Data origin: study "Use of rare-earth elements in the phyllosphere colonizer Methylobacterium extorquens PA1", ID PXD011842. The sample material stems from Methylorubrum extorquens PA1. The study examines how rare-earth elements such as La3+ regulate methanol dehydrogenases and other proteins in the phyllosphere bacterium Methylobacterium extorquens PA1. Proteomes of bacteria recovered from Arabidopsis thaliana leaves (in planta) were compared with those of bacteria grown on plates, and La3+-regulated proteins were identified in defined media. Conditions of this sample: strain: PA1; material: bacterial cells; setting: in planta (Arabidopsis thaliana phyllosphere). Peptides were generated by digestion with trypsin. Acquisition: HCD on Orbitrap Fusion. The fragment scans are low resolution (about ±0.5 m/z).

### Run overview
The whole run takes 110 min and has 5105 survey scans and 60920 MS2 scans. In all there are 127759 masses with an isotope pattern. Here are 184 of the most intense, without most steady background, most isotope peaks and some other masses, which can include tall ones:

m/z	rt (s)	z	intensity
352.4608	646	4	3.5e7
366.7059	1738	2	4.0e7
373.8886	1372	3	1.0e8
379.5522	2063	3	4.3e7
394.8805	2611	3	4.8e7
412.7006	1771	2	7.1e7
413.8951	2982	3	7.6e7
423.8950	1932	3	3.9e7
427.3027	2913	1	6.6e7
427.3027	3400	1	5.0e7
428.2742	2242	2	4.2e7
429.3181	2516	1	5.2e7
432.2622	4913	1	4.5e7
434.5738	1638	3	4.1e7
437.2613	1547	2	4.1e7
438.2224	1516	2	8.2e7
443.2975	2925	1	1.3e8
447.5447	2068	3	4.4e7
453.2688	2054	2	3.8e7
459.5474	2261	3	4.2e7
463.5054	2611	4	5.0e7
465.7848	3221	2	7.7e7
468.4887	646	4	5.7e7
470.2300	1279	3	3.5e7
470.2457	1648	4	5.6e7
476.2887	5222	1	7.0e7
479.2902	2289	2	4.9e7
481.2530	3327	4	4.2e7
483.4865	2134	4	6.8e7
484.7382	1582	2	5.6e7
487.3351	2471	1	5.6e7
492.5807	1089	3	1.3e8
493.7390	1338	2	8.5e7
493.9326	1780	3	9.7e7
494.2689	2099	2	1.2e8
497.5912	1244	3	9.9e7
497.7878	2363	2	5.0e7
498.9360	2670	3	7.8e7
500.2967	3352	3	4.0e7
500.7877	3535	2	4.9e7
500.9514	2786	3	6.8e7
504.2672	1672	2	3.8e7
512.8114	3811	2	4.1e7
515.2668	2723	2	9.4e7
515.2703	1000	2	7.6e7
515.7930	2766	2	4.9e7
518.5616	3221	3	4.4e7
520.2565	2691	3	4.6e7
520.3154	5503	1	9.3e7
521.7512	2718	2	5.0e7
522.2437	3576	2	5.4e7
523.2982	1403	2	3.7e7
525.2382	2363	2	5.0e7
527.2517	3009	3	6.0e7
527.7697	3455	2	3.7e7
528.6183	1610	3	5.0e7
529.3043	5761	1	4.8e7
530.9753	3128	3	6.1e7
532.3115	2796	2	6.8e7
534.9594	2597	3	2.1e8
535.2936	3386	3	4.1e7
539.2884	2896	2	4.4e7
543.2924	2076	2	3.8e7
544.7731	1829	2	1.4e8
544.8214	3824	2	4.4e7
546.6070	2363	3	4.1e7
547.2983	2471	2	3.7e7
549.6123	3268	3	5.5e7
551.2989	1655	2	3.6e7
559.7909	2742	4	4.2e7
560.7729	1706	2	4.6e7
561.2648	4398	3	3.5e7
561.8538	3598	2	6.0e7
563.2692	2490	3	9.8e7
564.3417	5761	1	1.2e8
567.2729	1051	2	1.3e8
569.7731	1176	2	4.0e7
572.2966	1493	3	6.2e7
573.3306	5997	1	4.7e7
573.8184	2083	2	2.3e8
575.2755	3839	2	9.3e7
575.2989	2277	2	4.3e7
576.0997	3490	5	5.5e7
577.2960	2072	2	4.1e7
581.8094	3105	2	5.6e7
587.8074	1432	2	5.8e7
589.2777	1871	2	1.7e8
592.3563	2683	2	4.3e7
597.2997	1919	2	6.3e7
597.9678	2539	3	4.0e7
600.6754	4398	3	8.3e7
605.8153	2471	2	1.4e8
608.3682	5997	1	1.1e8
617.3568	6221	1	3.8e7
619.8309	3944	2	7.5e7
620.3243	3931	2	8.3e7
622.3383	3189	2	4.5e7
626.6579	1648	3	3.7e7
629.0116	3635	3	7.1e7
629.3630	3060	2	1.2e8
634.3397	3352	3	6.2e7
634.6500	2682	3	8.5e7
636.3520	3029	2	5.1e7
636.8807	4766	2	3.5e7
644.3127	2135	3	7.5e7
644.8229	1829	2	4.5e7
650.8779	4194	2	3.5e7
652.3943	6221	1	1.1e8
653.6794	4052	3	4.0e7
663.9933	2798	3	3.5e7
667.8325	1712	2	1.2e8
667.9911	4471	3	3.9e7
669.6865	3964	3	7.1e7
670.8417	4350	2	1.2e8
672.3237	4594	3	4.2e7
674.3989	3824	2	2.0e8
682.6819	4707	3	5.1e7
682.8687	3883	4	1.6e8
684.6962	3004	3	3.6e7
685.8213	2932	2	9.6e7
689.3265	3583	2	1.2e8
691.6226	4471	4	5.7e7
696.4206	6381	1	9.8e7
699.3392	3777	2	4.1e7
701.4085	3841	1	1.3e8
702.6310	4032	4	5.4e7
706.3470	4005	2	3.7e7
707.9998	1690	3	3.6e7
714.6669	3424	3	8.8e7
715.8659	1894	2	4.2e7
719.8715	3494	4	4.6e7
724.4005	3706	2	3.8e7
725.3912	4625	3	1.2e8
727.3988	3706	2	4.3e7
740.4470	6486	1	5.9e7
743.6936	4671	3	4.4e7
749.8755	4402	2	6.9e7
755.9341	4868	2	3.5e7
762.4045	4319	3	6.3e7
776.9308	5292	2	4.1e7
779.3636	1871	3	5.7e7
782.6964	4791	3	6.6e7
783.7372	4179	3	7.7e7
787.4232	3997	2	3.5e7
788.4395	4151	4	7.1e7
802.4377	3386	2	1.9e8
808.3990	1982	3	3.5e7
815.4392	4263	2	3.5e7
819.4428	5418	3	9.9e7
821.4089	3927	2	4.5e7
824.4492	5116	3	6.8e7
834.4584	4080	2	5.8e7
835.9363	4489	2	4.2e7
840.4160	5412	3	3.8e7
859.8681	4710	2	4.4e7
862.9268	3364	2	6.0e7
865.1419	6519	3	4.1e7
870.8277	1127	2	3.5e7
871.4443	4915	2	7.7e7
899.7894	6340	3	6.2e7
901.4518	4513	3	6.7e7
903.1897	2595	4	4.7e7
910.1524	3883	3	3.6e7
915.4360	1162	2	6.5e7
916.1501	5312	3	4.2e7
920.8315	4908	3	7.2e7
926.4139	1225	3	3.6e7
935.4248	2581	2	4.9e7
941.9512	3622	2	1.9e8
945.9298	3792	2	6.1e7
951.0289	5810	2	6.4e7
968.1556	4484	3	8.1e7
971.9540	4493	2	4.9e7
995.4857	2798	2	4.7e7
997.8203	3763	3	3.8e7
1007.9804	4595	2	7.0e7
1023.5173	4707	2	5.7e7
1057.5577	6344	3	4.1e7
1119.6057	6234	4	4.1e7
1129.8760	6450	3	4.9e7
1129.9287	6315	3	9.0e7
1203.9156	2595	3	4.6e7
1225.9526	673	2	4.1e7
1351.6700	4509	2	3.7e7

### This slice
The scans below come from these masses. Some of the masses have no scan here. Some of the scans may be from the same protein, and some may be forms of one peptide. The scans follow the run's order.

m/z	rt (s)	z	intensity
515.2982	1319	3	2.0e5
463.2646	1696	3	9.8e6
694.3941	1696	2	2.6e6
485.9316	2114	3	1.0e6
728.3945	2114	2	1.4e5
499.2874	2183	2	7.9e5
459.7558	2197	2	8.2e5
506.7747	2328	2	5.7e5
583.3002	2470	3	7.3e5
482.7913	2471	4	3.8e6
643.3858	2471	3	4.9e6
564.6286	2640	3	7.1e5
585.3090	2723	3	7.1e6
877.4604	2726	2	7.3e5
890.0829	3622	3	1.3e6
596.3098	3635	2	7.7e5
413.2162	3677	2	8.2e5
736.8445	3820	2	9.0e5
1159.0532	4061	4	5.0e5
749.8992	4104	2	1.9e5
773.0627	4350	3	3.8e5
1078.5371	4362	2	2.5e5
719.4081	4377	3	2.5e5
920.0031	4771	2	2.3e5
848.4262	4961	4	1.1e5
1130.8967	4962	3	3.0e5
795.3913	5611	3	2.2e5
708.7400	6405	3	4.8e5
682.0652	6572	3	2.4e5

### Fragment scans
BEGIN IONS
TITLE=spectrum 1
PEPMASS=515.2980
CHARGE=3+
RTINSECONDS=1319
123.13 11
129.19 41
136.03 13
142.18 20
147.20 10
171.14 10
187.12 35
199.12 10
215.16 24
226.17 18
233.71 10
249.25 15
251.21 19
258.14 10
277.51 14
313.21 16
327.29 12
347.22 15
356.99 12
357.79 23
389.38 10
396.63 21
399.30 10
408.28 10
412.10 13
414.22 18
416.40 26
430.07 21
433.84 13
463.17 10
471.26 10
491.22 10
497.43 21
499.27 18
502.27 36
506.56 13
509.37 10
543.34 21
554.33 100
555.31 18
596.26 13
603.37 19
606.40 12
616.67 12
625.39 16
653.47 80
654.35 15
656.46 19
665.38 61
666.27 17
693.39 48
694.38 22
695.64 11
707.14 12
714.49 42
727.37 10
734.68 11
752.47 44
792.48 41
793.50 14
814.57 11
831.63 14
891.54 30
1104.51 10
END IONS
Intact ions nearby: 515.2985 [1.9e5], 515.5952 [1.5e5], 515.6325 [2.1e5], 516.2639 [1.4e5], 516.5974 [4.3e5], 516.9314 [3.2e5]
Best hit: RVLQGVVVSDKTDK (0.99)
From: Small ribosomal subunit protein uS17 (rpsQ, A9W4R0, Methylorubrum extorquens)
Fragment annotation: 129.19 = a1 or y1-18 | 147.20 = y1 | 249.25 = b4^2 | 327.29 = b6^2 | 347.22 = y6^2 | 396.63 = y7^2 | 491.22 = y4 | 497.43 = b4 | 509.37 = p-18^3 | 554.33 = b5 | 555.31 = b5 isotope | 606.40 = y5 | 653.47 = b6 | 654.35 = b6 isotope | 693.39 = y6 | 752.47 = b7 | 792.48 = y7 | 793.50 = y7 isotope | 891.54 = y8

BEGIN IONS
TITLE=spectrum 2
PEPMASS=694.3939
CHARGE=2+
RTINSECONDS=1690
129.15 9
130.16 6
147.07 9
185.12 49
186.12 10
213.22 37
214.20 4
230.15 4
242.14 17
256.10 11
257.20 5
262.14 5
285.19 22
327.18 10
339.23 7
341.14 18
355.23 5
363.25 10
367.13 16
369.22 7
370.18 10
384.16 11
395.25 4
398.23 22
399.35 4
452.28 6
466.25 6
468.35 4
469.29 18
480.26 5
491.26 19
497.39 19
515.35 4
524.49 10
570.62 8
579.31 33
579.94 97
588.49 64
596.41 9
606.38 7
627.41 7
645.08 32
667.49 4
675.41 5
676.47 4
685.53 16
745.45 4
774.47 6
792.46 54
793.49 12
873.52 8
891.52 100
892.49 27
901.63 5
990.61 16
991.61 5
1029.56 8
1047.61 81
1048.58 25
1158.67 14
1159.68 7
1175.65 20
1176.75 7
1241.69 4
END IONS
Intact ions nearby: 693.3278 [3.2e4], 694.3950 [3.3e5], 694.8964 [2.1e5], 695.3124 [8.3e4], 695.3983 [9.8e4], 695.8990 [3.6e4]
Against scan 1, this peptide measures about 156.10 Da lighter. The peaks in common include that scan's y1, y4, y5, y7 and y8. Moved by the same mass: that scan's b4 to 341.14 (b3 here), b5 to 398.23 (b4 here), b6 to 497.39 (b5 here), b7 to 596.41 (b6 here).
Best hit: VLQGVVVSDKTDK (0.99)
From: Small ribosomal subunit protein uS17 (rpsQ, A9W4R0, Methylorubrum extorquens)
Fragment annotation: 129.15 = y1-18 | 147.07 = y1 | 185.12 = a2 | 213.22 = b2 | 262.14 = y2 | 341.14 = b3 | 363.25 = y3 | 370.18 = a4 | 398.23 = b4 | 399.35 = b4 isotope | 469.29 = a5 | 480.26 = b5-17 | 491.26 = y4 | 497.39 = b5 | 515.35 = y10-18^2 | 524.49 = y10^2 | 579.31 = y11-18^2 or b6-17 | 588.49 = y11^2 | 596.41 = b6 | 606.38 = y5 | 645.08 = y12^2 | 667.49 = a7 | 675.41 = y6-18 | 685.53 = p-18^2 | 774.47 = y7-18 | 792.46 = y7 | 793.49 = y7 isotope | 873.52 = y8-18 | 891.52 = y8 | 892.49 = y8 isotope | 990.61 = y9 | 991.61 = y9 isotope | 1029.56 = y10-18 | 1047.61 = y10 | 1048.58 = y10 isotope | 1158.67 = y11-17 | 1159.68 = y11-17 isotope | 1175.65 = y11 | 1176.75 = y11 isotope | 1241.69 = b12

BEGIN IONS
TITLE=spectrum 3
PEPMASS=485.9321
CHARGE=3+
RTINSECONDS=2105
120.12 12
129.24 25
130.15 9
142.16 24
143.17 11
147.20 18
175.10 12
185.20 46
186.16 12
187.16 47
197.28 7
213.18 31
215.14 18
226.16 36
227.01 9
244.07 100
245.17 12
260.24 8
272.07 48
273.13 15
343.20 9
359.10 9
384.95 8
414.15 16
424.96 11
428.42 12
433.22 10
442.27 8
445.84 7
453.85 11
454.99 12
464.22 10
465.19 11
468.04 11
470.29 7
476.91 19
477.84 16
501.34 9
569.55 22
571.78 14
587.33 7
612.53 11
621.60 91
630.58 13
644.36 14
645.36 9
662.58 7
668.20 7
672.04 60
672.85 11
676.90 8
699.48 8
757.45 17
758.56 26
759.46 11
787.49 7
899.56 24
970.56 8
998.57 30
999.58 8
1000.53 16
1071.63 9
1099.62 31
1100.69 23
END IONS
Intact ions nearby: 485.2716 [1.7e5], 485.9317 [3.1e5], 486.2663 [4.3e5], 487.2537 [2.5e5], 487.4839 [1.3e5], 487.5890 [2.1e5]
Best hit: ITVDRDEAAAAVPK (0.99)
From: 4-hydroxy-3-methylbut-2-en-1-yl diphosphate synthase (flavodoxin) (ispG, A0A2N9AUL0, Methylorubrum extorquens)
Fragment annotation: 147.20 = y1 | 187.16 = a2 | 197.28 = b2-18 | 215.14 = b2 | 226.16 = y2-18 | 244.07 = y2 | 343.20 = y3 | 414.15 = y4 | 571.78 = y11^2 | 621.60 = y12^2 | 672.04 = y13^2

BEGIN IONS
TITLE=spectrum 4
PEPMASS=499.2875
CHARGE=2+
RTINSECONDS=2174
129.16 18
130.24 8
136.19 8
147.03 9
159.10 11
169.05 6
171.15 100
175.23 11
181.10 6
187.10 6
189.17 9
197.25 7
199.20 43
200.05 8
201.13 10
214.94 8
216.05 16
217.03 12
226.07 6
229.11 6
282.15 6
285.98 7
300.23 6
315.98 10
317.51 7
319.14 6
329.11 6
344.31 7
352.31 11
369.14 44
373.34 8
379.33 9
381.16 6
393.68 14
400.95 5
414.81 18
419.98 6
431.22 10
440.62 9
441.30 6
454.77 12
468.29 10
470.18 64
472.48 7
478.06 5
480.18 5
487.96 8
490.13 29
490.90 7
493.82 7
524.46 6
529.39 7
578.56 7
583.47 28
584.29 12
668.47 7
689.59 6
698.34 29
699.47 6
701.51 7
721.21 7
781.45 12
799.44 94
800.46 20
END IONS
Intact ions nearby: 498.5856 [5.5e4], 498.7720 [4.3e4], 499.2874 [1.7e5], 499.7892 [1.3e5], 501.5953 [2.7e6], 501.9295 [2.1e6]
Best hit: VVTDITPPR (0.99)
From: DUF3016 domain-containing protein (TK0001_0907, A0A2N9AJI3, Methylorubrum extorquens)
Fragment annotation: 171.15 = a2 | 175.23 = y1 | 181.10 = b2-18 | 199.20 = b2 | 282.15 = b3-18 | 300.23 = b3 | 369.14 = y3 | 470.18 = y4 | 490.13 = p-18^2 | 583.47 = y5 | 584.29 = y5 isotope | 698.34 = y6 | 699.47 = y6 isotope | 781.45 = y7-18 | 799.44 = y7 | 800.46 = y7 isotope

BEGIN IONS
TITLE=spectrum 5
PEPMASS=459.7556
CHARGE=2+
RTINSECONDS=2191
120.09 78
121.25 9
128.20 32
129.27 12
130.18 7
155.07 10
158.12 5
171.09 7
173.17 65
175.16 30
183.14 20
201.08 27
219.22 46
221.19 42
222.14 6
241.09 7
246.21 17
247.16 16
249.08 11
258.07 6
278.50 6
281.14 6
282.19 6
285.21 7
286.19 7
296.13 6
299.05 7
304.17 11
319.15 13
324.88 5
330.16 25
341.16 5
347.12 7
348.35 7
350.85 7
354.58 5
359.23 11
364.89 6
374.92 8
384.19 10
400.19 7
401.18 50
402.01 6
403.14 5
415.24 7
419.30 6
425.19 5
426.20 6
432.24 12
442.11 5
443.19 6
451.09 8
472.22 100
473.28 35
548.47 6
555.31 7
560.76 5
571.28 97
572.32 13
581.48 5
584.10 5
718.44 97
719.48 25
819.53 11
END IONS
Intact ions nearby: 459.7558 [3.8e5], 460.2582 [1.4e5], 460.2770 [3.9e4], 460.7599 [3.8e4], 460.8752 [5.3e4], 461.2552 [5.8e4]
Best hit: VTFVAPER (0.99)
From: DUF3016 domain-containing protein (TK0001_0907, A0A2N9AJI3, Methylorubrum extorquens)
Fragment annotation: 120.09 = imm(F) | 158.12 = y1-17 | 173.17 = a2 | 175.16 = y1 | 183.14 = b2-18 | 201.08 = b2 | 304.17 = y2 | 330.16 = b3-18 | 384.19 = y3-17 | 401.18 = y3 | 402.01 = y3 isotope | 419.30 = a4 | 472.22 = y4 | 473.28 = y4 isotope | 571.28 = y5 | 572.32 = y5 isotope | 718.44 = y6 | 719.48 = y6 isotope | 819.53 = y7

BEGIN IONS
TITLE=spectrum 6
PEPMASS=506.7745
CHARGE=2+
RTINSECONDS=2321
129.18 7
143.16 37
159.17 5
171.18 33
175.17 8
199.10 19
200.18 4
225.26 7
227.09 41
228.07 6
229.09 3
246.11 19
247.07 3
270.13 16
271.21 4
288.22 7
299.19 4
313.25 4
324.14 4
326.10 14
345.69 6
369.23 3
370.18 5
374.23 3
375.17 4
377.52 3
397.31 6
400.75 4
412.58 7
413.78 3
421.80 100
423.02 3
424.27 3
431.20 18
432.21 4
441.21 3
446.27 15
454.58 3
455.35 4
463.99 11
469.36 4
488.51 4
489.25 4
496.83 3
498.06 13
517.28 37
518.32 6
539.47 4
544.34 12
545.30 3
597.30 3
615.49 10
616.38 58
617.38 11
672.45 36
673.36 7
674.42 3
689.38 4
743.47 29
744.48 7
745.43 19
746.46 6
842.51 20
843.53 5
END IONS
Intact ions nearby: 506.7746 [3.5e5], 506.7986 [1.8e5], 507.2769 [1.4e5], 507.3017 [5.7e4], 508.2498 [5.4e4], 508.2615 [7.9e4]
Best hit: GLPEVAAEAR (0.99)
From: Agmatinase (speB, A0AAX3WCE2, Methylorubrum extorquens)
Fragment annotation: 143.16 = a2 | 171.18 = b2 | 175.17 = y1 | 246.11 = y2 | 369.23 = a4 | 375.17 = y3 | 397.31 = b4 | 421.80 = y8^2 | 446.27 = y4 | 498.06 = p-18^2 | 517.28 = y5 | 518.32 = y5 isotope | 616.38 = y6 | 617.38 = y6 isotope | 745.43 = y7 | 746.46 = y7 isotope | 842.51 = y8 | 843.53 = y8 isotope

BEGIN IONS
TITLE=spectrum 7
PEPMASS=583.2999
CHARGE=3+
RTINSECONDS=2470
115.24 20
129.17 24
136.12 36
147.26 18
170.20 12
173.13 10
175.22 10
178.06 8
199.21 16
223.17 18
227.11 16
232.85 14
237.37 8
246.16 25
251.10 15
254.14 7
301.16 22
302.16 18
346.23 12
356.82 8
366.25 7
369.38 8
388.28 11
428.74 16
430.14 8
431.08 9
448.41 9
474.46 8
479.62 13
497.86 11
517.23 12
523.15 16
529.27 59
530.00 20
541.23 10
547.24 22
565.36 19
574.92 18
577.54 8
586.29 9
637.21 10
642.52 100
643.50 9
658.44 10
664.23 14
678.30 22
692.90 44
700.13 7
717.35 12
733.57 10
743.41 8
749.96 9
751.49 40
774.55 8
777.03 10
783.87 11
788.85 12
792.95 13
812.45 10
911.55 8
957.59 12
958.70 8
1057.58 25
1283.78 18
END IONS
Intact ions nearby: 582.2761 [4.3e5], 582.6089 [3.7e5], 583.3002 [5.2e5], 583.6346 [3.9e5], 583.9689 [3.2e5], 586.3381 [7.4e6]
Best hit: YSLTPEPGGDRTVEVK (0.99)
From: 4-hydroxy-3-methylbut-2-en-1-yl diphosphate synthase (flavodoxin) (ispG, A0A2N9AUL0, Methylorubrum extorquens)
Fragment annotation: 129.17 = y1-18 | 136.12 = imm(Y) | 147.26 = y1 | 223.17 = a2 | 246.16 = y2 | 251.10 = b2 | 346.23 = b3-18 or b6^2 | 366.25 = y6^2 | 428.74 = y12^3 | 474.46 = y4 | 529.27 = y10^2 or y15^3 | 577.54 = p-18^3 | 642.52 = y12^2 | 678.30 = b13-18^2 | 692.90 = y13^2 | 751.49 = b14^2 | 1057.58 = y10 | 1283.78 = y12

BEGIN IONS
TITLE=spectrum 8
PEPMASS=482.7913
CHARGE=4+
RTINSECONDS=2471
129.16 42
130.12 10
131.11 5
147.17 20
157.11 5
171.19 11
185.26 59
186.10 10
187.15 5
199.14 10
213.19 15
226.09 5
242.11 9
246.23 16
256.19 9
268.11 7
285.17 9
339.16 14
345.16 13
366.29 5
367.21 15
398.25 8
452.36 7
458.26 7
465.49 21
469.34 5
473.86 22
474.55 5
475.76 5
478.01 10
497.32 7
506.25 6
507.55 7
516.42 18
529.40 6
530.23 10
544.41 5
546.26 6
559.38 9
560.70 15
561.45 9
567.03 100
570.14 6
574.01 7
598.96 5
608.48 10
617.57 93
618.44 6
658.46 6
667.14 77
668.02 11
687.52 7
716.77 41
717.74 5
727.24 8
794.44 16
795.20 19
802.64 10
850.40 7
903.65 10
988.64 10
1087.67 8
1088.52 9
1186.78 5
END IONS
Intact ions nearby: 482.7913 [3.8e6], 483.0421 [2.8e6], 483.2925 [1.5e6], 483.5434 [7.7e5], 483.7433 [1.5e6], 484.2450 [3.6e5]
Compared with scan 2, this peptide measures about 540.36 Da heavier. The peaks in common include that scan's b2, b4, b5 and y1. Moved by the same mass, divided by the ion's charge: scan 2's y2 to 802.64 (y7 here), y3 to 903.65 (y8 here), y10^2 to 794.44 (y15^2 here).
Best hit: VLQGVVVSDKTDKTIVVK (0.99)
From: Small ribosomal subunit protein uS17 (rpsQ, A9W4R0, Methylorubrum extorquens)
Fragment annotation: 129.16 = y1-18 | 147.17 = y1 | 171.19 = b3^2 | 185.26 = a2 | 213.19 = b2 | 246.23 = y2 | 345.16 = y3 | 398.25 = b4 | 452.36 = y8^2 | 458.26 = y4 | 469.34 = a5 | 497.32 = b5 | 507.55 = y9-18^2 | 516.42 = y9^2 | 530.23 = y15^3 | 559.38 = y5 | 574.01 = y10^2 | 608.48 = y11-18^2 | 617.57 = y11^2 | 667.14 = y12^2 | 687.52 = y6 | 716.77 = y13^2 | 794.44 = y15^2 | 802.64 = y7 | 903.65 = y8

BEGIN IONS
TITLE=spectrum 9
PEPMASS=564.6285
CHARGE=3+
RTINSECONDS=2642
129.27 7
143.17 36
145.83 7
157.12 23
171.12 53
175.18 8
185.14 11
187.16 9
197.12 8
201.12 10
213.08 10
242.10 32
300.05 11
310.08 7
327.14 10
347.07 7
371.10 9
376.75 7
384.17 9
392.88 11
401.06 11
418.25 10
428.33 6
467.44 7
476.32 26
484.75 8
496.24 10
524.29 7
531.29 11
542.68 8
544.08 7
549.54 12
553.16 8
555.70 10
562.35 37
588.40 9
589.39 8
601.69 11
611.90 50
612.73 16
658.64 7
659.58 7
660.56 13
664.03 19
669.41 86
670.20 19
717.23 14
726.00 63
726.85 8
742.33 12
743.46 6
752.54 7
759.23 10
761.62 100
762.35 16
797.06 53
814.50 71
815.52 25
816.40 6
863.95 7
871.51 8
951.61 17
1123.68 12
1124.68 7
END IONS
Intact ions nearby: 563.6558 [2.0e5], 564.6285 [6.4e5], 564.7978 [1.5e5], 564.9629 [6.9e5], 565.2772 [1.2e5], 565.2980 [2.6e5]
Best hit: VAAIDVGDHPEGIAATR (0.99)
From: 40-residue YVTN family beta-propeller repeat protein (BK022_17700, A0A1S1P1U3, Methylorubrum extorquens)
Fragment annotation: 143.17 = a2 | 157.12 = y1-18 | 171.12 = b2 | 175.18 = y1 | 242.10 = b3 | 347.07 = y3 | 371.10 = b8^2 | 418.25 = y4 | 467.44 = y9-18^2 | 476.32 = y9^2 | 531.29 = y5 | 553.16 = b11^2 or y11-18^2 | 562.35 = y11^2 | 588.40 = y6 | 611.90 = y12^2 | 660.56 = y13-18^2 | 669.41 = y13^2 | 717.23 = y7 or y14-18^2 | 726.00 = y14^2 | 752.54 = y15-18^2 | 759.23 = b16^2 | 761.62 = y15^2 | 797.06 = y16^2 | 814.50 = y8 | 815.52 = y8 isotope | 951.61 = y9 | 1123.68 = y11 | 1124.68 = y11 isotope

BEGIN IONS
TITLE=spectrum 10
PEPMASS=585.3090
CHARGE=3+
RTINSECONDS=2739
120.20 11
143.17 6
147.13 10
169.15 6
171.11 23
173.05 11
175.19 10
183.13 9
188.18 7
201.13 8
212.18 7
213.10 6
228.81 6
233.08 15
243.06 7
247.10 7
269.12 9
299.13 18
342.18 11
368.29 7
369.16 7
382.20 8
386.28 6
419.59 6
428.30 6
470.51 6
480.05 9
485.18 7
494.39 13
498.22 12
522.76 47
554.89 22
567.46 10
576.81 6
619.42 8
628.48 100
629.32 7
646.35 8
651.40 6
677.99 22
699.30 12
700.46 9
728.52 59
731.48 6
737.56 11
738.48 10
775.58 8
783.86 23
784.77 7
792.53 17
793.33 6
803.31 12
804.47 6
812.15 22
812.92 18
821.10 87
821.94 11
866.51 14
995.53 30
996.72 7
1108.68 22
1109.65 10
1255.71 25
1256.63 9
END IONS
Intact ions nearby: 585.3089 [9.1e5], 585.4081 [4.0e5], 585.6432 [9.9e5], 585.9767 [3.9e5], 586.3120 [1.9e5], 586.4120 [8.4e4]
Best hit: IGQTVFIEESRPYSK (0.99)
From: Small ribosomal subunit protein uS17 (rpsQ, A9W4R0, Methylorubrum extorquens)
Fragment annotation: 120.20 = imm(F) | 143.17 = a2 | 147.13 = y1 | 171.11 = b2 | 299.13 = b3 | 382.20 = b4-18 | 419.59 = y10^3 | 494.39 = y4 | 498.22 = y8^2 | 522.76 = y13-18^3 | 554.89 = y9^2 | 619.42 = y10-18^2 | 628.48 = y10^2 | 646.35 = b6 | 677.99 = y11^2 | 728.52 = y12^2 | 737.56 = y6 | 792.53 = y13^2 | 812.15 = y14-18^2 | 821.10 = y14^2 | 866.51 = y7 | 995.53 = y8 | 996.72 = y8 isotope | 1108.68 = y9 | 1109.65 = y9 isotope | 1255.71 = y10 | 1256.63 = y10 isotope

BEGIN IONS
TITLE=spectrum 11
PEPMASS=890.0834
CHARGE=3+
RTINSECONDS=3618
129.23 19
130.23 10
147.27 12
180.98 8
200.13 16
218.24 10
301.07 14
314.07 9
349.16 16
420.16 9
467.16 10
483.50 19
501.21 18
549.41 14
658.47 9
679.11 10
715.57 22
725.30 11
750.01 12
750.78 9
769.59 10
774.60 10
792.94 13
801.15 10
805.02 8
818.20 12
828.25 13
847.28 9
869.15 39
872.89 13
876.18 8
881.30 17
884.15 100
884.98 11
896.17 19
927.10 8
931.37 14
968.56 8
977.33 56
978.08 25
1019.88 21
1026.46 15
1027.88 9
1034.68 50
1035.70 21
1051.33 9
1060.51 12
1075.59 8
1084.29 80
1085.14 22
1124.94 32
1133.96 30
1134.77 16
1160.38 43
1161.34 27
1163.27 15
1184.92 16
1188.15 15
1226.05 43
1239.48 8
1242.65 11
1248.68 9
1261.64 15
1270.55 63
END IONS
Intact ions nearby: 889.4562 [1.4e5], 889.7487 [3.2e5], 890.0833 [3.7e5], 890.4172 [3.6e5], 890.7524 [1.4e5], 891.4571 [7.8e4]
Best hit: none found

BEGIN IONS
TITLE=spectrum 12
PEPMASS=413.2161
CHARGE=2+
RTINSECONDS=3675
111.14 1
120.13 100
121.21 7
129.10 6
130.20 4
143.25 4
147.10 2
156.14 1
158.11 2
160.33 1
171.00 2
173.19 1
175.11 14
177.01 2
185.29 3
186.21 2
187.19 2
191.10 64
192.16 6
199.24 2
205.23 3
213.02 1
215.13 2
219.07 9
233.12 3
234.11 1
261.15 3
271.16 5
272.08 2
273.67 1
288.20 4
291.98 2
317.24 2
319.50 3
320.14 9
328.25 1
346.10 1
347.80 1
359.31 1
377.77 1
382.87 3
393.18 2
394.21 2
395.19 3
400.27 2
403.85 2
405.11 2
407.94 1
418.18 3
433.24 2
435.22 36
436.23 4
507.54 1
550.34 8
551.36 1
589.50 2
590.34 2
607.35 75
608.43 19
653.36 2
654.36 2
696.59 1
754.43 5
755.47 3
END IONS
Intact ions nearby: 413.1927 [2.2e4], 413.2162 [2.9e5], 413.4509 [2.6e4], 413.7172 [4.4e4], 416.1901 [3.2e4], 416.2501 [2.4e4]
Best hit: AFGDFLR (0.99)
From: 40-residue YVTN family beta-propeller repeat protein (BK022_17700, A0A1S1P1U3, Methylorubrum extorquens)
Fragment annotation: 120.13 = imm(F) | 175.11 = y1 | 191.10 = a2 | 219.07 = b2 | 271.16 = y2-17 | 288.20 = y2 | 418.18 = y3-17 | 435.22 = y3 | 436.23 = y3 isotope | 550.34 = y4 | 551.36 = y4 isotope | 607.35 = y5 | 608.43 = y5 isotope | 754.43 = y6 | 755.47 = y6 isotope

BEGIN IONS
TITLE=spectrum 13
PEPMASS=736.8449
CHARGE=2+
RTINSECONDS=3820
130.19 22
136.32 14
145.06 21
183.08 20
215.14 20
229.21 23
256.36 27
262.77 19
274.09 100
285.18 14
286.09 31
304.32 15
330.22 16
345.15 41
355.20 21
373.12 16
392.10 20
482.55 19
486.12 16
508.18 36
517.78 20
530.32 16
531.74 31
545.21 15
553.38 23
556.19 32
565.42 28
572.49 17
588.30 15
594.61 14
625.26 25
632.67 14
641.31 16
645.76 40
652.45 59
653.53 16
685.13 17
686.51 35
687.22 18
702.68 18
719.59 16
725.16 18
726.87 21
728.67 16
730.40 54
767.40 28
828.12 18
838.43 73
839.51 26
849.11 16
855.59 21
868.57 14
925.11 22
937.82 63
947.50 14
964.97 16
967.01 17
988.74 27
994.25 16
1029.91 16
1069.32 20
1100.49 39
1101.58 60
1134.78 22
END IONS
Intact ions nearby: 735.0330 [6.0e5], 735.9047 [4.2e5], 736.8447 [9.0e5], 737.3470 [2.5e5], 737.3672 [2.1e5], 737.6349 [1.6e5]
Best hit: SGEVYVADWYGAR (0.99)
From: 40-residue YVTN family beta-propeller repeat protein (BK022_17700, A0A1S1P1U3, Methylorubrum extorquens)
Fragment annotation: 136.32 = imm(Y) | 145.06 = b2 | 229.21 = y2-17 | 274.09 = b3 | 285.18 = y3-18 | 345.15 = a4 | 355.20 = b4-18 | 373.12 = b4 | 652.45 = y5 | 653.53 = y5 isotope | 767.40 = y6 | 838.43 = y7 | 839.51 = y7 isotope | 937.82 = y8 | 1100.49 = y9

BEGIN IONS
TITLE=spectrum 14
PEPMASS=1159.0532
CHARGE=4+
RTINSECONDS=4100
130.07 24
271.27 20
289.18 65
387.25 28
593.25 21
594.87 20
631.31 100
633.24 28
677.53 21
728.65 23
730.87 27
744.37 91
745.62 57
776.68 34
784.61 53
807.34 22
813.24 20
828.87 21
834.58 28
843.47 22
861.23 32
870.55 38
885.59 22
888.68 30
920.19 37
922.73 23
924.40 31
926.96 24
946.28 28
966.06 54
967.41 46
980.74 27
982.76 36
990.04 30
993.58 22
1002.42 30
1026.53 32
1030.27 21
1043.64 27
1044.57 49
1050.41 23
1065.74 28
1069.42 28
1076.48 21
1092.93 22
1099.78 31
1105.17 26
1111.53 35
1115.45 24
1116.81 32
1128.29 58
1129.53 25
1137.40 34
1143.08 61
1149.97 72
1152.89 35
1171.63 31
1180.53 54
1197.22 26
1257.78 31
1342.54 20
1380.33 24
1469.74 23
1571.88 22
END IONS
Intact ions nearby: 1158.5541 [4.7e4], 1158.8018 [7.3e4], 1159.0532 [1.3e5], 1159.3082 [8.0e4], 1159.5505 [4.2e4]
Best hit: none found

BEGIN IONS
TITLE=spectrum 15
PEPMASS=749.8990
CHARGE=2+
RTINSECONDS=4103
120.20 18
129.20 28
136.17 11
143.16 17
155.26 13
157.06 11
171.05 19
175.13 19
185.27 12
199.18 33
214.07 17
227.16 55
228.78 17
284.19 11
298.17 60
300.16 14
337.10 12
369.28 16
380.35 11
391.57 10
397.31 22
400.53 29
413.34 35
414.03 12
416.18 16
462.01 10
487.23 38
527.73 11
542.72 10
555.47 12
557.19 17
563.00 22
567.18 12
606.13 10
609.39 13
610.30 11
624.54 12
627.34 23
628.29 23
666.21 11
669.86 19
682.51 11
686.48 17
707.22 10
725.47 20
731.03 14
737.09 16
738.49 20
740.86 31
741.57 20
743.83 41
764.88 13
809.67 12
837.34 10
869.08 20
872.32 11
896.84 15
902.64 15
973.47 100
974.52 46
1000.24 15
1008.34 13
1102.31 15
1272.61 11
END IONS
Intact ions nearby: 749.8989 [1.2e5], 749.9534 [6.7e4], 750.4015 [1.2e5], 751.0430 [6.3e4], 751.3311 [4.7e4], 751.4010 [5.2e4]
Best hit: ILAVEPQPDVFDR (0.75)
Fragment annotation: 120.20 = imm(F) | 157.06 = y1-18 | 175.13 = y1 | 199.18 = a2 | 227.16 = b2 | 298.17 = b3 | 369.28 = a4 | 397.31 = b4 | 487.23 = y8^2 | 740.86 = p-18^2 | 973.47 = y8 | 974.52 = y8 isotope | 1272.61 = y11

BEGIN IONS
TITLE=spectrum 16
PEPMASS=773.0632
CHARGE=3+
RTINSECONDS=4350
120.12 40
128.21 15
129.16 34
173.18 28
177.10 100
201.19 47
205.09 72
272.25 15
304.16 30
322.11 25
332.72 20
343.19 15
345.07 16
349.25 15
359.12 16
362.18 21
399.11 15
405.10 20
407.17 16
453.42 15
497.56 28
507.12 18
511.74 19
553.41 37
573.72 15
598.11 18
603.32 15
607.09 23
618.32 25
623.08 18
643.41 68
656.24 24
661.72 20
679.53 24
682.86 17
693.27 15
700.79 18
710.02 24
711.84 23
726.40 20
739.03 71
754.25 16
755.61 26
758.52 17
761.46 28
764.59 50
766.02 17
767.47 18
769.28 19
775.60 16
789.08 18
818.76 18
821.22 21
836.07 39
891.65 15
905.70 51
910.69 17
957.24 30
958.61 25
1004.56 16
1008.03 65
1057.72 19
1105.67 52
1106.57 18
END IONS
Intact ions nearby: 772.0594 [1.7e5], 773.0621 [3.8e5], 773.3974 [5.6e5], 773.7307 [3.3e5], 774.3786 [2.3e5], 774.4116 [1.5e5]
Best hit: GFVTDQYSNTVTVFDPASLKK (0.99)
From: 40-residue YVTN family beta-propeller repeat protein (BK022_17700, A0A1S1P1U3, Methylorubrum extorquens)
Fragment annotation: 120.12 = imm(F) | 129.16 = y1-18 | 177.10 = a2 | 205.09 = b2 | 304.16 = b3 | 453.42 = y8^2 | 553.41 = y10^2 | 603.32 = y11^2 | 607.09 = b11^2 | 643.41 = y6 | 754.25 = y14^2 or y20^3 | 758.52 = y7 | 905.70 = y8 | 957.24 = y17^2 | 1004.56 = y9 | 1105.67 = y10 | 1106.57 = y10 isotope

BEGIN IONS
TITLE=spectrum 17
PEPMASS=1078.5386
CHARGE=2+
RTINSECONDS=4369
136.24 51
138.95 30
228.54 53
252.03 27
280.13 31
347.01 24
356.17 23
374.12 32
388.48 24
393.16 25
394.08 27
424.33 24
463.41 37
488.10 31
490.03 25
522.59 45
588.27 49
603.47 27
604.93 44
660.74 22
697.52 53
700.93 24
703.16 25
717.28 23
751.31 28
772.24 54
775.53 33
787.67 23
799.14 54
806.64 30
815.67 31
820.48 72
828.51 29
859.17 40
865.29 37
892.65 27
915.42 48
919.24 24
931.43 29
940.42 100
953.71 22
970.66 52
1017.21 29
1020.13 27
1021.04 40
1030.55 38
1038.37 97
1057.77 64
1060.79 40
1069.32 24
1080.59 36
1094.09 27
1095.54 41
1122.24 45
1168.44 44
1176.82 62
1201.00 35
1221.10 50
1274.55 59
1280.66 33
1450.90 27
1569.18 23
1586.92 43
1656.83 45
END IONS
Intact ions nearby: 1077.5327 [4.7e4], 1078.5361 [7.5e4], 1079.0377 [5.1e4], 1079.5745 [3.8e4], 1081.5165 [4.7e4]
Best hit: YAYTANVVSNDVSAIDVAAGR (0.65)
From: 40-residue YVTN family beta-propeller repeat protein (BK022_17700, A0A1S1P1U3, Methylorubrum extorquens), if the peptide is right
Fragment annotation: 356.17 = y4-18 | 374.12 = y4 | 588.27 = y6 | 772.24 = y8 | 859.17 = y9 | 865.29 = b8-17 | 1069.32 = p-18^2 | 1274.55 = y13 | 1586.92 = y16

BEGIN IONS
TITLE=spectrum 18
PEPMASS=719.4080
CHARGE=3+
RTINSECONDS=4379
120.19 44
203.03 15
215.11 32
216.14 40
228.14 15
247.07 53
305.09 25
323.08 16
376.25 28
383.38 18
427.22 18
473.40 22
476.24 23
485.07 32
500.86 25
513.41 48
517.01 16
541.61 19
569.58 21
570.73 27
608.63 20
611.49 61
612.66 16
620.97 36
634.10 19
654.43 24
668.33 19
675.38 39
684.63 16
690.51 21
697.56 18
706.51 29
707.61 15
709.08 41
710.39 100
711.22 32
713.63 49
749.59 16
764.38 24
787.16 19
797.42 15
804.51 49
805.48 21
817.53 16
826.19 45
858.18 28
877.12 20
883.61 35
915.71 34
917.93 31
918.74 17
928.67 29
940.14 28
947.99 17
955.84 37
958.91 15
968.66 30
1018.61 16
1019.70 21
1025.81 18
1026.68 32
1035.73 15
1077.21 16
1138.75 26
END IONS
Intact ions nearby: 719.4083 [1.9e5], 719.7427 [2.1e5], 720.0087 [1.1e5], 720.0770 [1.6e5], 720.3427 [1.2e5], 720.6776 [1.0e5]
Best hit: VFVLRPNAAGLTLEGEIATGK (0.99)
From: 40-residue YVTN family beta-propeller repeat protein (BK022_17700, A0A1S1P1U3, Methylorubrum extorquens)
Fragment annotation: 120.19 = imm(F) | 247.07 = b2 | 305.09 = y3 | 376.25 = y4 | 485.07 = b9^2 | 513.41 = b10^2 | 611.49 = b12-18^2 | 675.38 = y7 | 713.63 = p-18^3 | 804.51 = y8 | 805.48 = y8 isotope | 955.84 = y19^2 | 968.66 = b9 | 1018.61 = y10 | 1025.81 = b10 | 1138.75 = b11

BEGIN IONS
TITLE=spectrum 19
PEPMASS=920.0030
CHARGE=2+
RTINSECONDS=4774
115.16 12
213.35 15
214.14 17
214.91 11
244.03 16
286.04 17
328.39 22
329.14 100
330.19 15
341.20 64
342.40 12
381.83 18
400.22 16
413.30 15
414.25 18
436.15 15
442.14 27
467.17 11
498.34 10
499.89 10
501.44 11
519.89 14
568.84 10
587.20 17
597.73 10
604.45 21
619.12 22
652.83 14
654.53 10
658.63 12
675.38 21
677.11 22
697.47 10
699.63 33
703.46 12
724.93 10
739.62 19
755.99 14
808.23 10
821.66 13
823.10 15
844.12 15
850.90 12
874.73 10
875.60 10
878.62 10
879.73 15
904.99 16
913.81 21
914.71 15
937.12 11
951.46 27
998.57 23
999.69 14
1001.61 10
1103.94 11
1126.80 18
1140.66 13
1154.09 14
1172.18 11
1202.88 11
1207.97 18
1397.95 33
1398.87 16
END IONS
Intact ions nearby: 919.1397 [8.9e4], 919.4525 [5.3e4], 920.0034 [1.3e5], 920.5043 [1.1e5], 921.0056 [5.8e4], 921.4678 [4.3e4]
Best hit: not identified

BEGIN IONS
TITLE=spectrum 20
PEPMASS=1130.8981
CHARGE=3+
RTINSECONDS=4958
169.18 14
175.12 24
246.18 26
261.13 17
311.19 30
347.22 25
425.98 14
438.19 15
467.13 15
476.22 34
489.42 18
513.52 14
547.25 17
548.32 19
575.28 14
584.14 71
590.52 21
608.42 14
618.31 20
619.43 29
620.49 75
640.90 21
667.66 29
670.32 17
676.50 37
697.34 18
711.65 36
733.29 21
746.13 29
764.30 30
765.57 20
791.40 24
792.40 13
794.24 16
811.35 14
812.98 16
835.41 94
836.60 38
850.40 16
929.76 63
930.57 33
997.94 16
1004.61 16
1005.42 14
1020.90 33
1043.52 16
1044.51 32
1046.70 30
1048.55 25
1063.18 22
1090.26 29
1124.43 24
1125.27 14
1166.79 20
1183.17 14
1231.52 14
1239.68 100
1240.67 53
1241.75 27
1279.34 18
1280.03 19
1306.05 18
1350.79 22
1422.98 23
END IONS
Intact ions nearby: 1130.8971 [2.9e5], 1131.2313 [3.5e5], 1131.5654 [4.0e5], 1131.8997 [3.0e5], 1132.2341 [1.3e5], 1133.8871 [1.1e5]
Best hit: ALNHATGVAPYALAAC[+57.0215]ADLGDVPVNPVDAAETAR (0.99)
From: Agmatinase (speB, A0AAX3WCE2, Methylorubrum extorquens)
Fragment annotation: 175.12 = y1 | 246.18 = y2 | 347.22 = y3 | 476.22 = y4 | 547.25 = y5 | 548.32 = b11^2 | 584.14 = b12^2 | 608.42 = b6 | 618.31 = y6 | 620.49 = y12^2 | 711.65 = b15^2 | 733.29 = y7 | 764.30 = b8 | 791.40 = b16^2 | 835.41 = b9 | 836.60 = b9 isotope | 1020.90 = y20^2 | 1043.52 = y10 | 1231.52 = b25^2 | 1239.68 = y12 | 1240.67 = y12 isotope | 1280.03 = b26^2 | 1350.79 = b14 | 1422.98 = b29^2

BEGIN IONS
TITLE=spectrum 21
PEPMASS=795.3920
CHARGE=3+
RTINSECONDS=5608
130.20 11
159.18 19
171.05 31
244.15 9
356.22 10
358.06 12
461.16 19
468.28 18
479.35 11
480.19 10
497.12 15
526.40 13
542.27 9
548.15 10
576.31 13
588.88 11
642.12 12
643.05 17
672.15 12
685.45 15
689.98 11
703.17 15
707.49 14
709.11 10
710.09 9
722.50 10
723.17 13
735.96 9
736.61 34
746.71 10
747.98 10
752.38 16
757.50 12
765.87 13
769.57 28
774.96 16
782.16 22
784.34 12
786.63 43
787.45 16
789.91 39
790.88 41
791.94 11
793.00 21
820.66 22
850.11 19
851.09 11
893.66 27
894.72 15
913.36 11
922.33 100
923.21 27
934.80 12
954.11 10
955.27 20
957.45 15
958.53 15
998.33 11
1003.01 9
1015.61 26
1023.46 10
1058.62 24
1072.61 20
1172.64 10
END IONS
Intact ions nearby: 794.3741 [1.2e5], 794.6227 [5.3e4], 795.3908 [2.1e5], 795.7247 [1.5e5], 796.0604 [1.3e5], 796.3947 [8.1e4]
Best hit: IGANWGSLDGELLTHLMDENAK (0.99)
From: 4-hydroxy-3-methylbut-2-en-1-yl diphosphate synthase (flavodoxin) (ispG, A0A2N9AUL0, Methylorubrum extorquens)
Fragment annotation: 130.20 = y1-17 | 159.18 = imm(W) | 171.05 = b2 | 356.22 = b4 | 461.16 = y4 | 479.35 = y8^2 | 542.27 = b5 | 576.31 = y5 | 643.05 = y11^2 | 707.49 = y12^2 or y6 | 735.96 = y13^2 | 850.11 = y15^2 | 893.66 = y16^2 | 922.33 = y17^2 | 957.45 = y8 | 1058.62 = y9

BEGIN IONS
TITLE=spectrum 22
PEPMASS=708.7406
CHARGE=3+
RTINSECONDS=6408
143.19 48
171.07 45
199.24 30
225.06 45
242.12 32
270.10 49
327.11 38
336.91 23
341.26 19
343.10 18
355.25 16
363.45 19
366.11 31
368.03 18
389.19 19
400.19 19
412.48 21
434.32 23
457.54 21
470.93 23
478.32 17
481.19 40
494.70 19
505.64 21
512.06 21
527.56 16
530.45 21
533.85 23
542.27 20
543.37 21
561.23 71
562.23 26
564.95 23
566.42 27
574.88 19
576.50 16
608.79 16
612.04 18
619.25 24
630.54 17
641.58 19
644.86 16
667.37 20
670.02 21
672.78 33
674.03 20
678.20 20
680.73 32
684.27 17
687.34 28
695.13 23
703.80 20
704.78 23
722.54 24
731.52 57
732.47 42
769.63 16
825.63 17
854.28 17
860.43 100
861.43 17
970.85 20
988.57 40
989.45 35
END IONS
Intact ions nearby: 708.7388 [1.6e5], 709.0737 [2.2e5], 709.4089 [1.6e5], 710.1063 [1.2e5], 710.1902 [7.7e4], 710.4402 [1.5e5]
Best hit: GIVAASAAIGVLLQEGIGDTIR (0.99)
From: 4-hydroxy-3-methylbut-2-en-1-yl diphosphate synthase (flavodoxin) (ispG, A0A2N9AUL0, Methylorubrum extorquens)
Fragment annotation: 143.19 = a2 | 171.07 = b2 | 242.12 = a3 | 270.10 = b3 | 341.26 = b4 | 389.19 = y3 | 494.70 = y9^2 | 561.23 = y5 | 562.23 = y5 isotope | 731.52 = y7 | 860.43 = y8 | 861.43 = y8 isotope | 988.57 = y9

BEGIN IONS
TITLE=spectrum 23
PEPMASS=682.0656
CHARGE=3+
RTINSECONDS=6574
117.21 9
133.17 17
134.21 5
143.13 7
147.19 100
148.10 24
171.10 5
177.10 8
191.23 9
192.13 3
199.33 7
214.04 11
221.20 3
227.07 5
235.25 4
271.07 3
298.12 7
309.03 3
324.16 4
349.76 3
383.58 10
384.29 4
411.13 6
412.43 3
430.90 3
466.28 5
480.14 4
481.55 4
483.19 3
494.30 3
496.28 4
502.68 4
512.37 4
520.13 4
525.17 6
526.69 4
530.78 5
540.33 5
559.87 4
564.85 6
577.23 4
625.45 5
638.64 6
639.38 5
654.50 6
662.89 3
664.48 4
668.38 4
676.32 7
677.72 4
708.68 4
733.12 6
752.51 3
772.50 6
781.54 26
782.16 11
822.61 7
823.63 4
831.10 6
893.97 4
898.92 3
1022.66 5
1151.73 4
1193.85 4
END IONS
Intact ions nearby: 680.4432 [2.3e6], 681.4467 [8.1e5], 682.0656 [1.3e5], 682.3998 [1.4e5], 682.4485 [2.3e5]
Best hit: GLVNVPEAIETVLALIQHK (0.99)
From: histidine kinase (KEC54_15900, A0A1P8QT96, Methylorubrum extorquens)
Fragment annotation: 147.19 = y1 | 171.10 = b2 | 384.29 = b4 | 412.43 = y3 | 638.64 = y5 | 733.12 = y13^2 | 781.54 = y14^2 | 822.61 = y7 | 823.63 = y7 isotope | 831.10 = y15^2 | 1151.73 = y10

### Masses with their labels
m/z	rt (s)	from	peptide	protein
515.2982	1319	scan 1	RVLQGVVVSDKTDK	rpsQ
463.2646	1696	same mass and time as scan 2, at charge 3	VLQGVVVSDKTDK	rpsQ
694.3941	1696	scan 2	VLQGVVVSDKTDK	rpsQ
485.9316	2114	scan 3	ITVDRDEAAAAVPK	ispG
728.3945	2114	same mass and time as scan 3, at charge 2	ITVDRDEAAAAVPK	ispG
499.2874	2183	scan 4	VVTDITPPR	DUF3016 domain-containing protein (A0A2N9AJI3)
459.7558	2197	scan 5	VTFVAPER	DUF3016 domain-containing protein (A0A2N9AJI3)
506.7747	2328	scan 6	GLPEVAAEAR	speB
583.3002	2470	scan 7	YSLTPEPGGDRTVEVK	ispG
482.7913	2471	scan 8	VLQGVVVSDKTDKTIVVK	rpsQ
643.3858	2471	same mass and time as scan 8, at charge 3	VLQGVVVSDKTDKTIVVK	rpsQ
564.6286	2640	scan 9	VAAIDVGDHPEGIAATR	40-residue YVTN family beta-propeller repeat protein (A0A1S1P1U3)
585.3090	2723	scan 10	IGQTVFIEESRPYSK	rpsQ
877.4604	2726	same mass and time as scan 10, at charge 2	IGQTVFIEESRPYSK	rpsQ
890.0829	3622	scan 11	not assigned	-
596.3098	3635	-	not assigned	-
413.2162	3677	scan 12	AFGDFLR	40-residue YVTN family beta-propeller repeat protein (A0A1S1P1U3)
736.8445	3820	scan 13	SGEVYVADWYGAR	40-residue YVTN family beta-propeller repeat protein (A0A1S1P1U3)
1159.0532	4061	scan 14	not assigned	-
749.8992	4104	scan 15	ILAVEPQPDVFDR (uncertain)	-
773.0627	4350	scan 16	GFVTDQYSNTVTVFDPASLKK	40-residue YVTN family beta-propeller repeat protein (A0A1S1P1U3)
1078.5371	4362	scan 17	YAYTANVVSNDVSAIDVAAGR (uncertain)	40-residue YVTN family beta-propeller repeat protein (A0A1S1P1U3), if the peptide is right
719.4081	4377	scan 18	VFVLRPNAAGLTLEGEIATGK	40-residue YVTN family beta-propeller repeat protein (A0A1S1P1U3)
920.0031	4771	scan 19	not assigned	-
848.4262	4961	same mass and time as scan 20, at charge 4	ALNHATGVAPYALAAC[+57.0215]ADLGDVPVNPVDAAETAR	speB
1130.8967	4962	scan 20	ALNHATGVAPYALAAC[+57.0215]ADLGDVPVNPVDAAETAR	speB
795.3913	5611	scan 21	IGANWGSLDGELLTHLMDENAK	ispG
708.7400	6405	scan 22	GIVAASAAIGVLLQEGIGDTIR	ispG
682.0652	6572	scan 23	GLVNVPEAIETVLALIQHK	histidine kinase (A0A1P8QT96)

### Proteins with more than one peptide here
- Scans 1, 2, 8 and 10: 4 peptides of Small ribosomal subunit protein uS17 (rpsQ, A9W4R0, Methylorubrum extorquens). These scans cover residues 4-22 and 53-67 of its 88 residues.
- Scans 3, 7, 21 and 22: 4 peptides of 4-hydroxy-3-methylbut-2-en-1-yl diphosphate synthase (flavodoxin) (ispG, A0A2N9AUL0, Methylorubrum extorquens). These scans cover residues 88-101, 173-194 and 270-307 of its 442 residues.
- Scans 4 and 5: 2 peptides of DUF3016 domain-containing protein (TK0001_0907, A0A2N9AJI3, Methylorubrum extorquens). These scans cover residues 30-37 and 101-109 of its 171 residues.
- Scans 6 and 20: 2 peptides of Agmatinase (speB, A0AAX3WCE2, Methylorubrum extorquens). These scans cover residues 105-138 and 253-262 of its 353 residues.
- Scans 9, 12, 13, 16 and 18: 5 peptides of 40-residue YVTN family beta-propeller repeat protein (BK022_17700, A0A1S1P1U3, Methylorubrum extorquens). These scans cover residues 99-132, 228-265 and 302-308 of its 308 residues. Scan 17 may belong here too.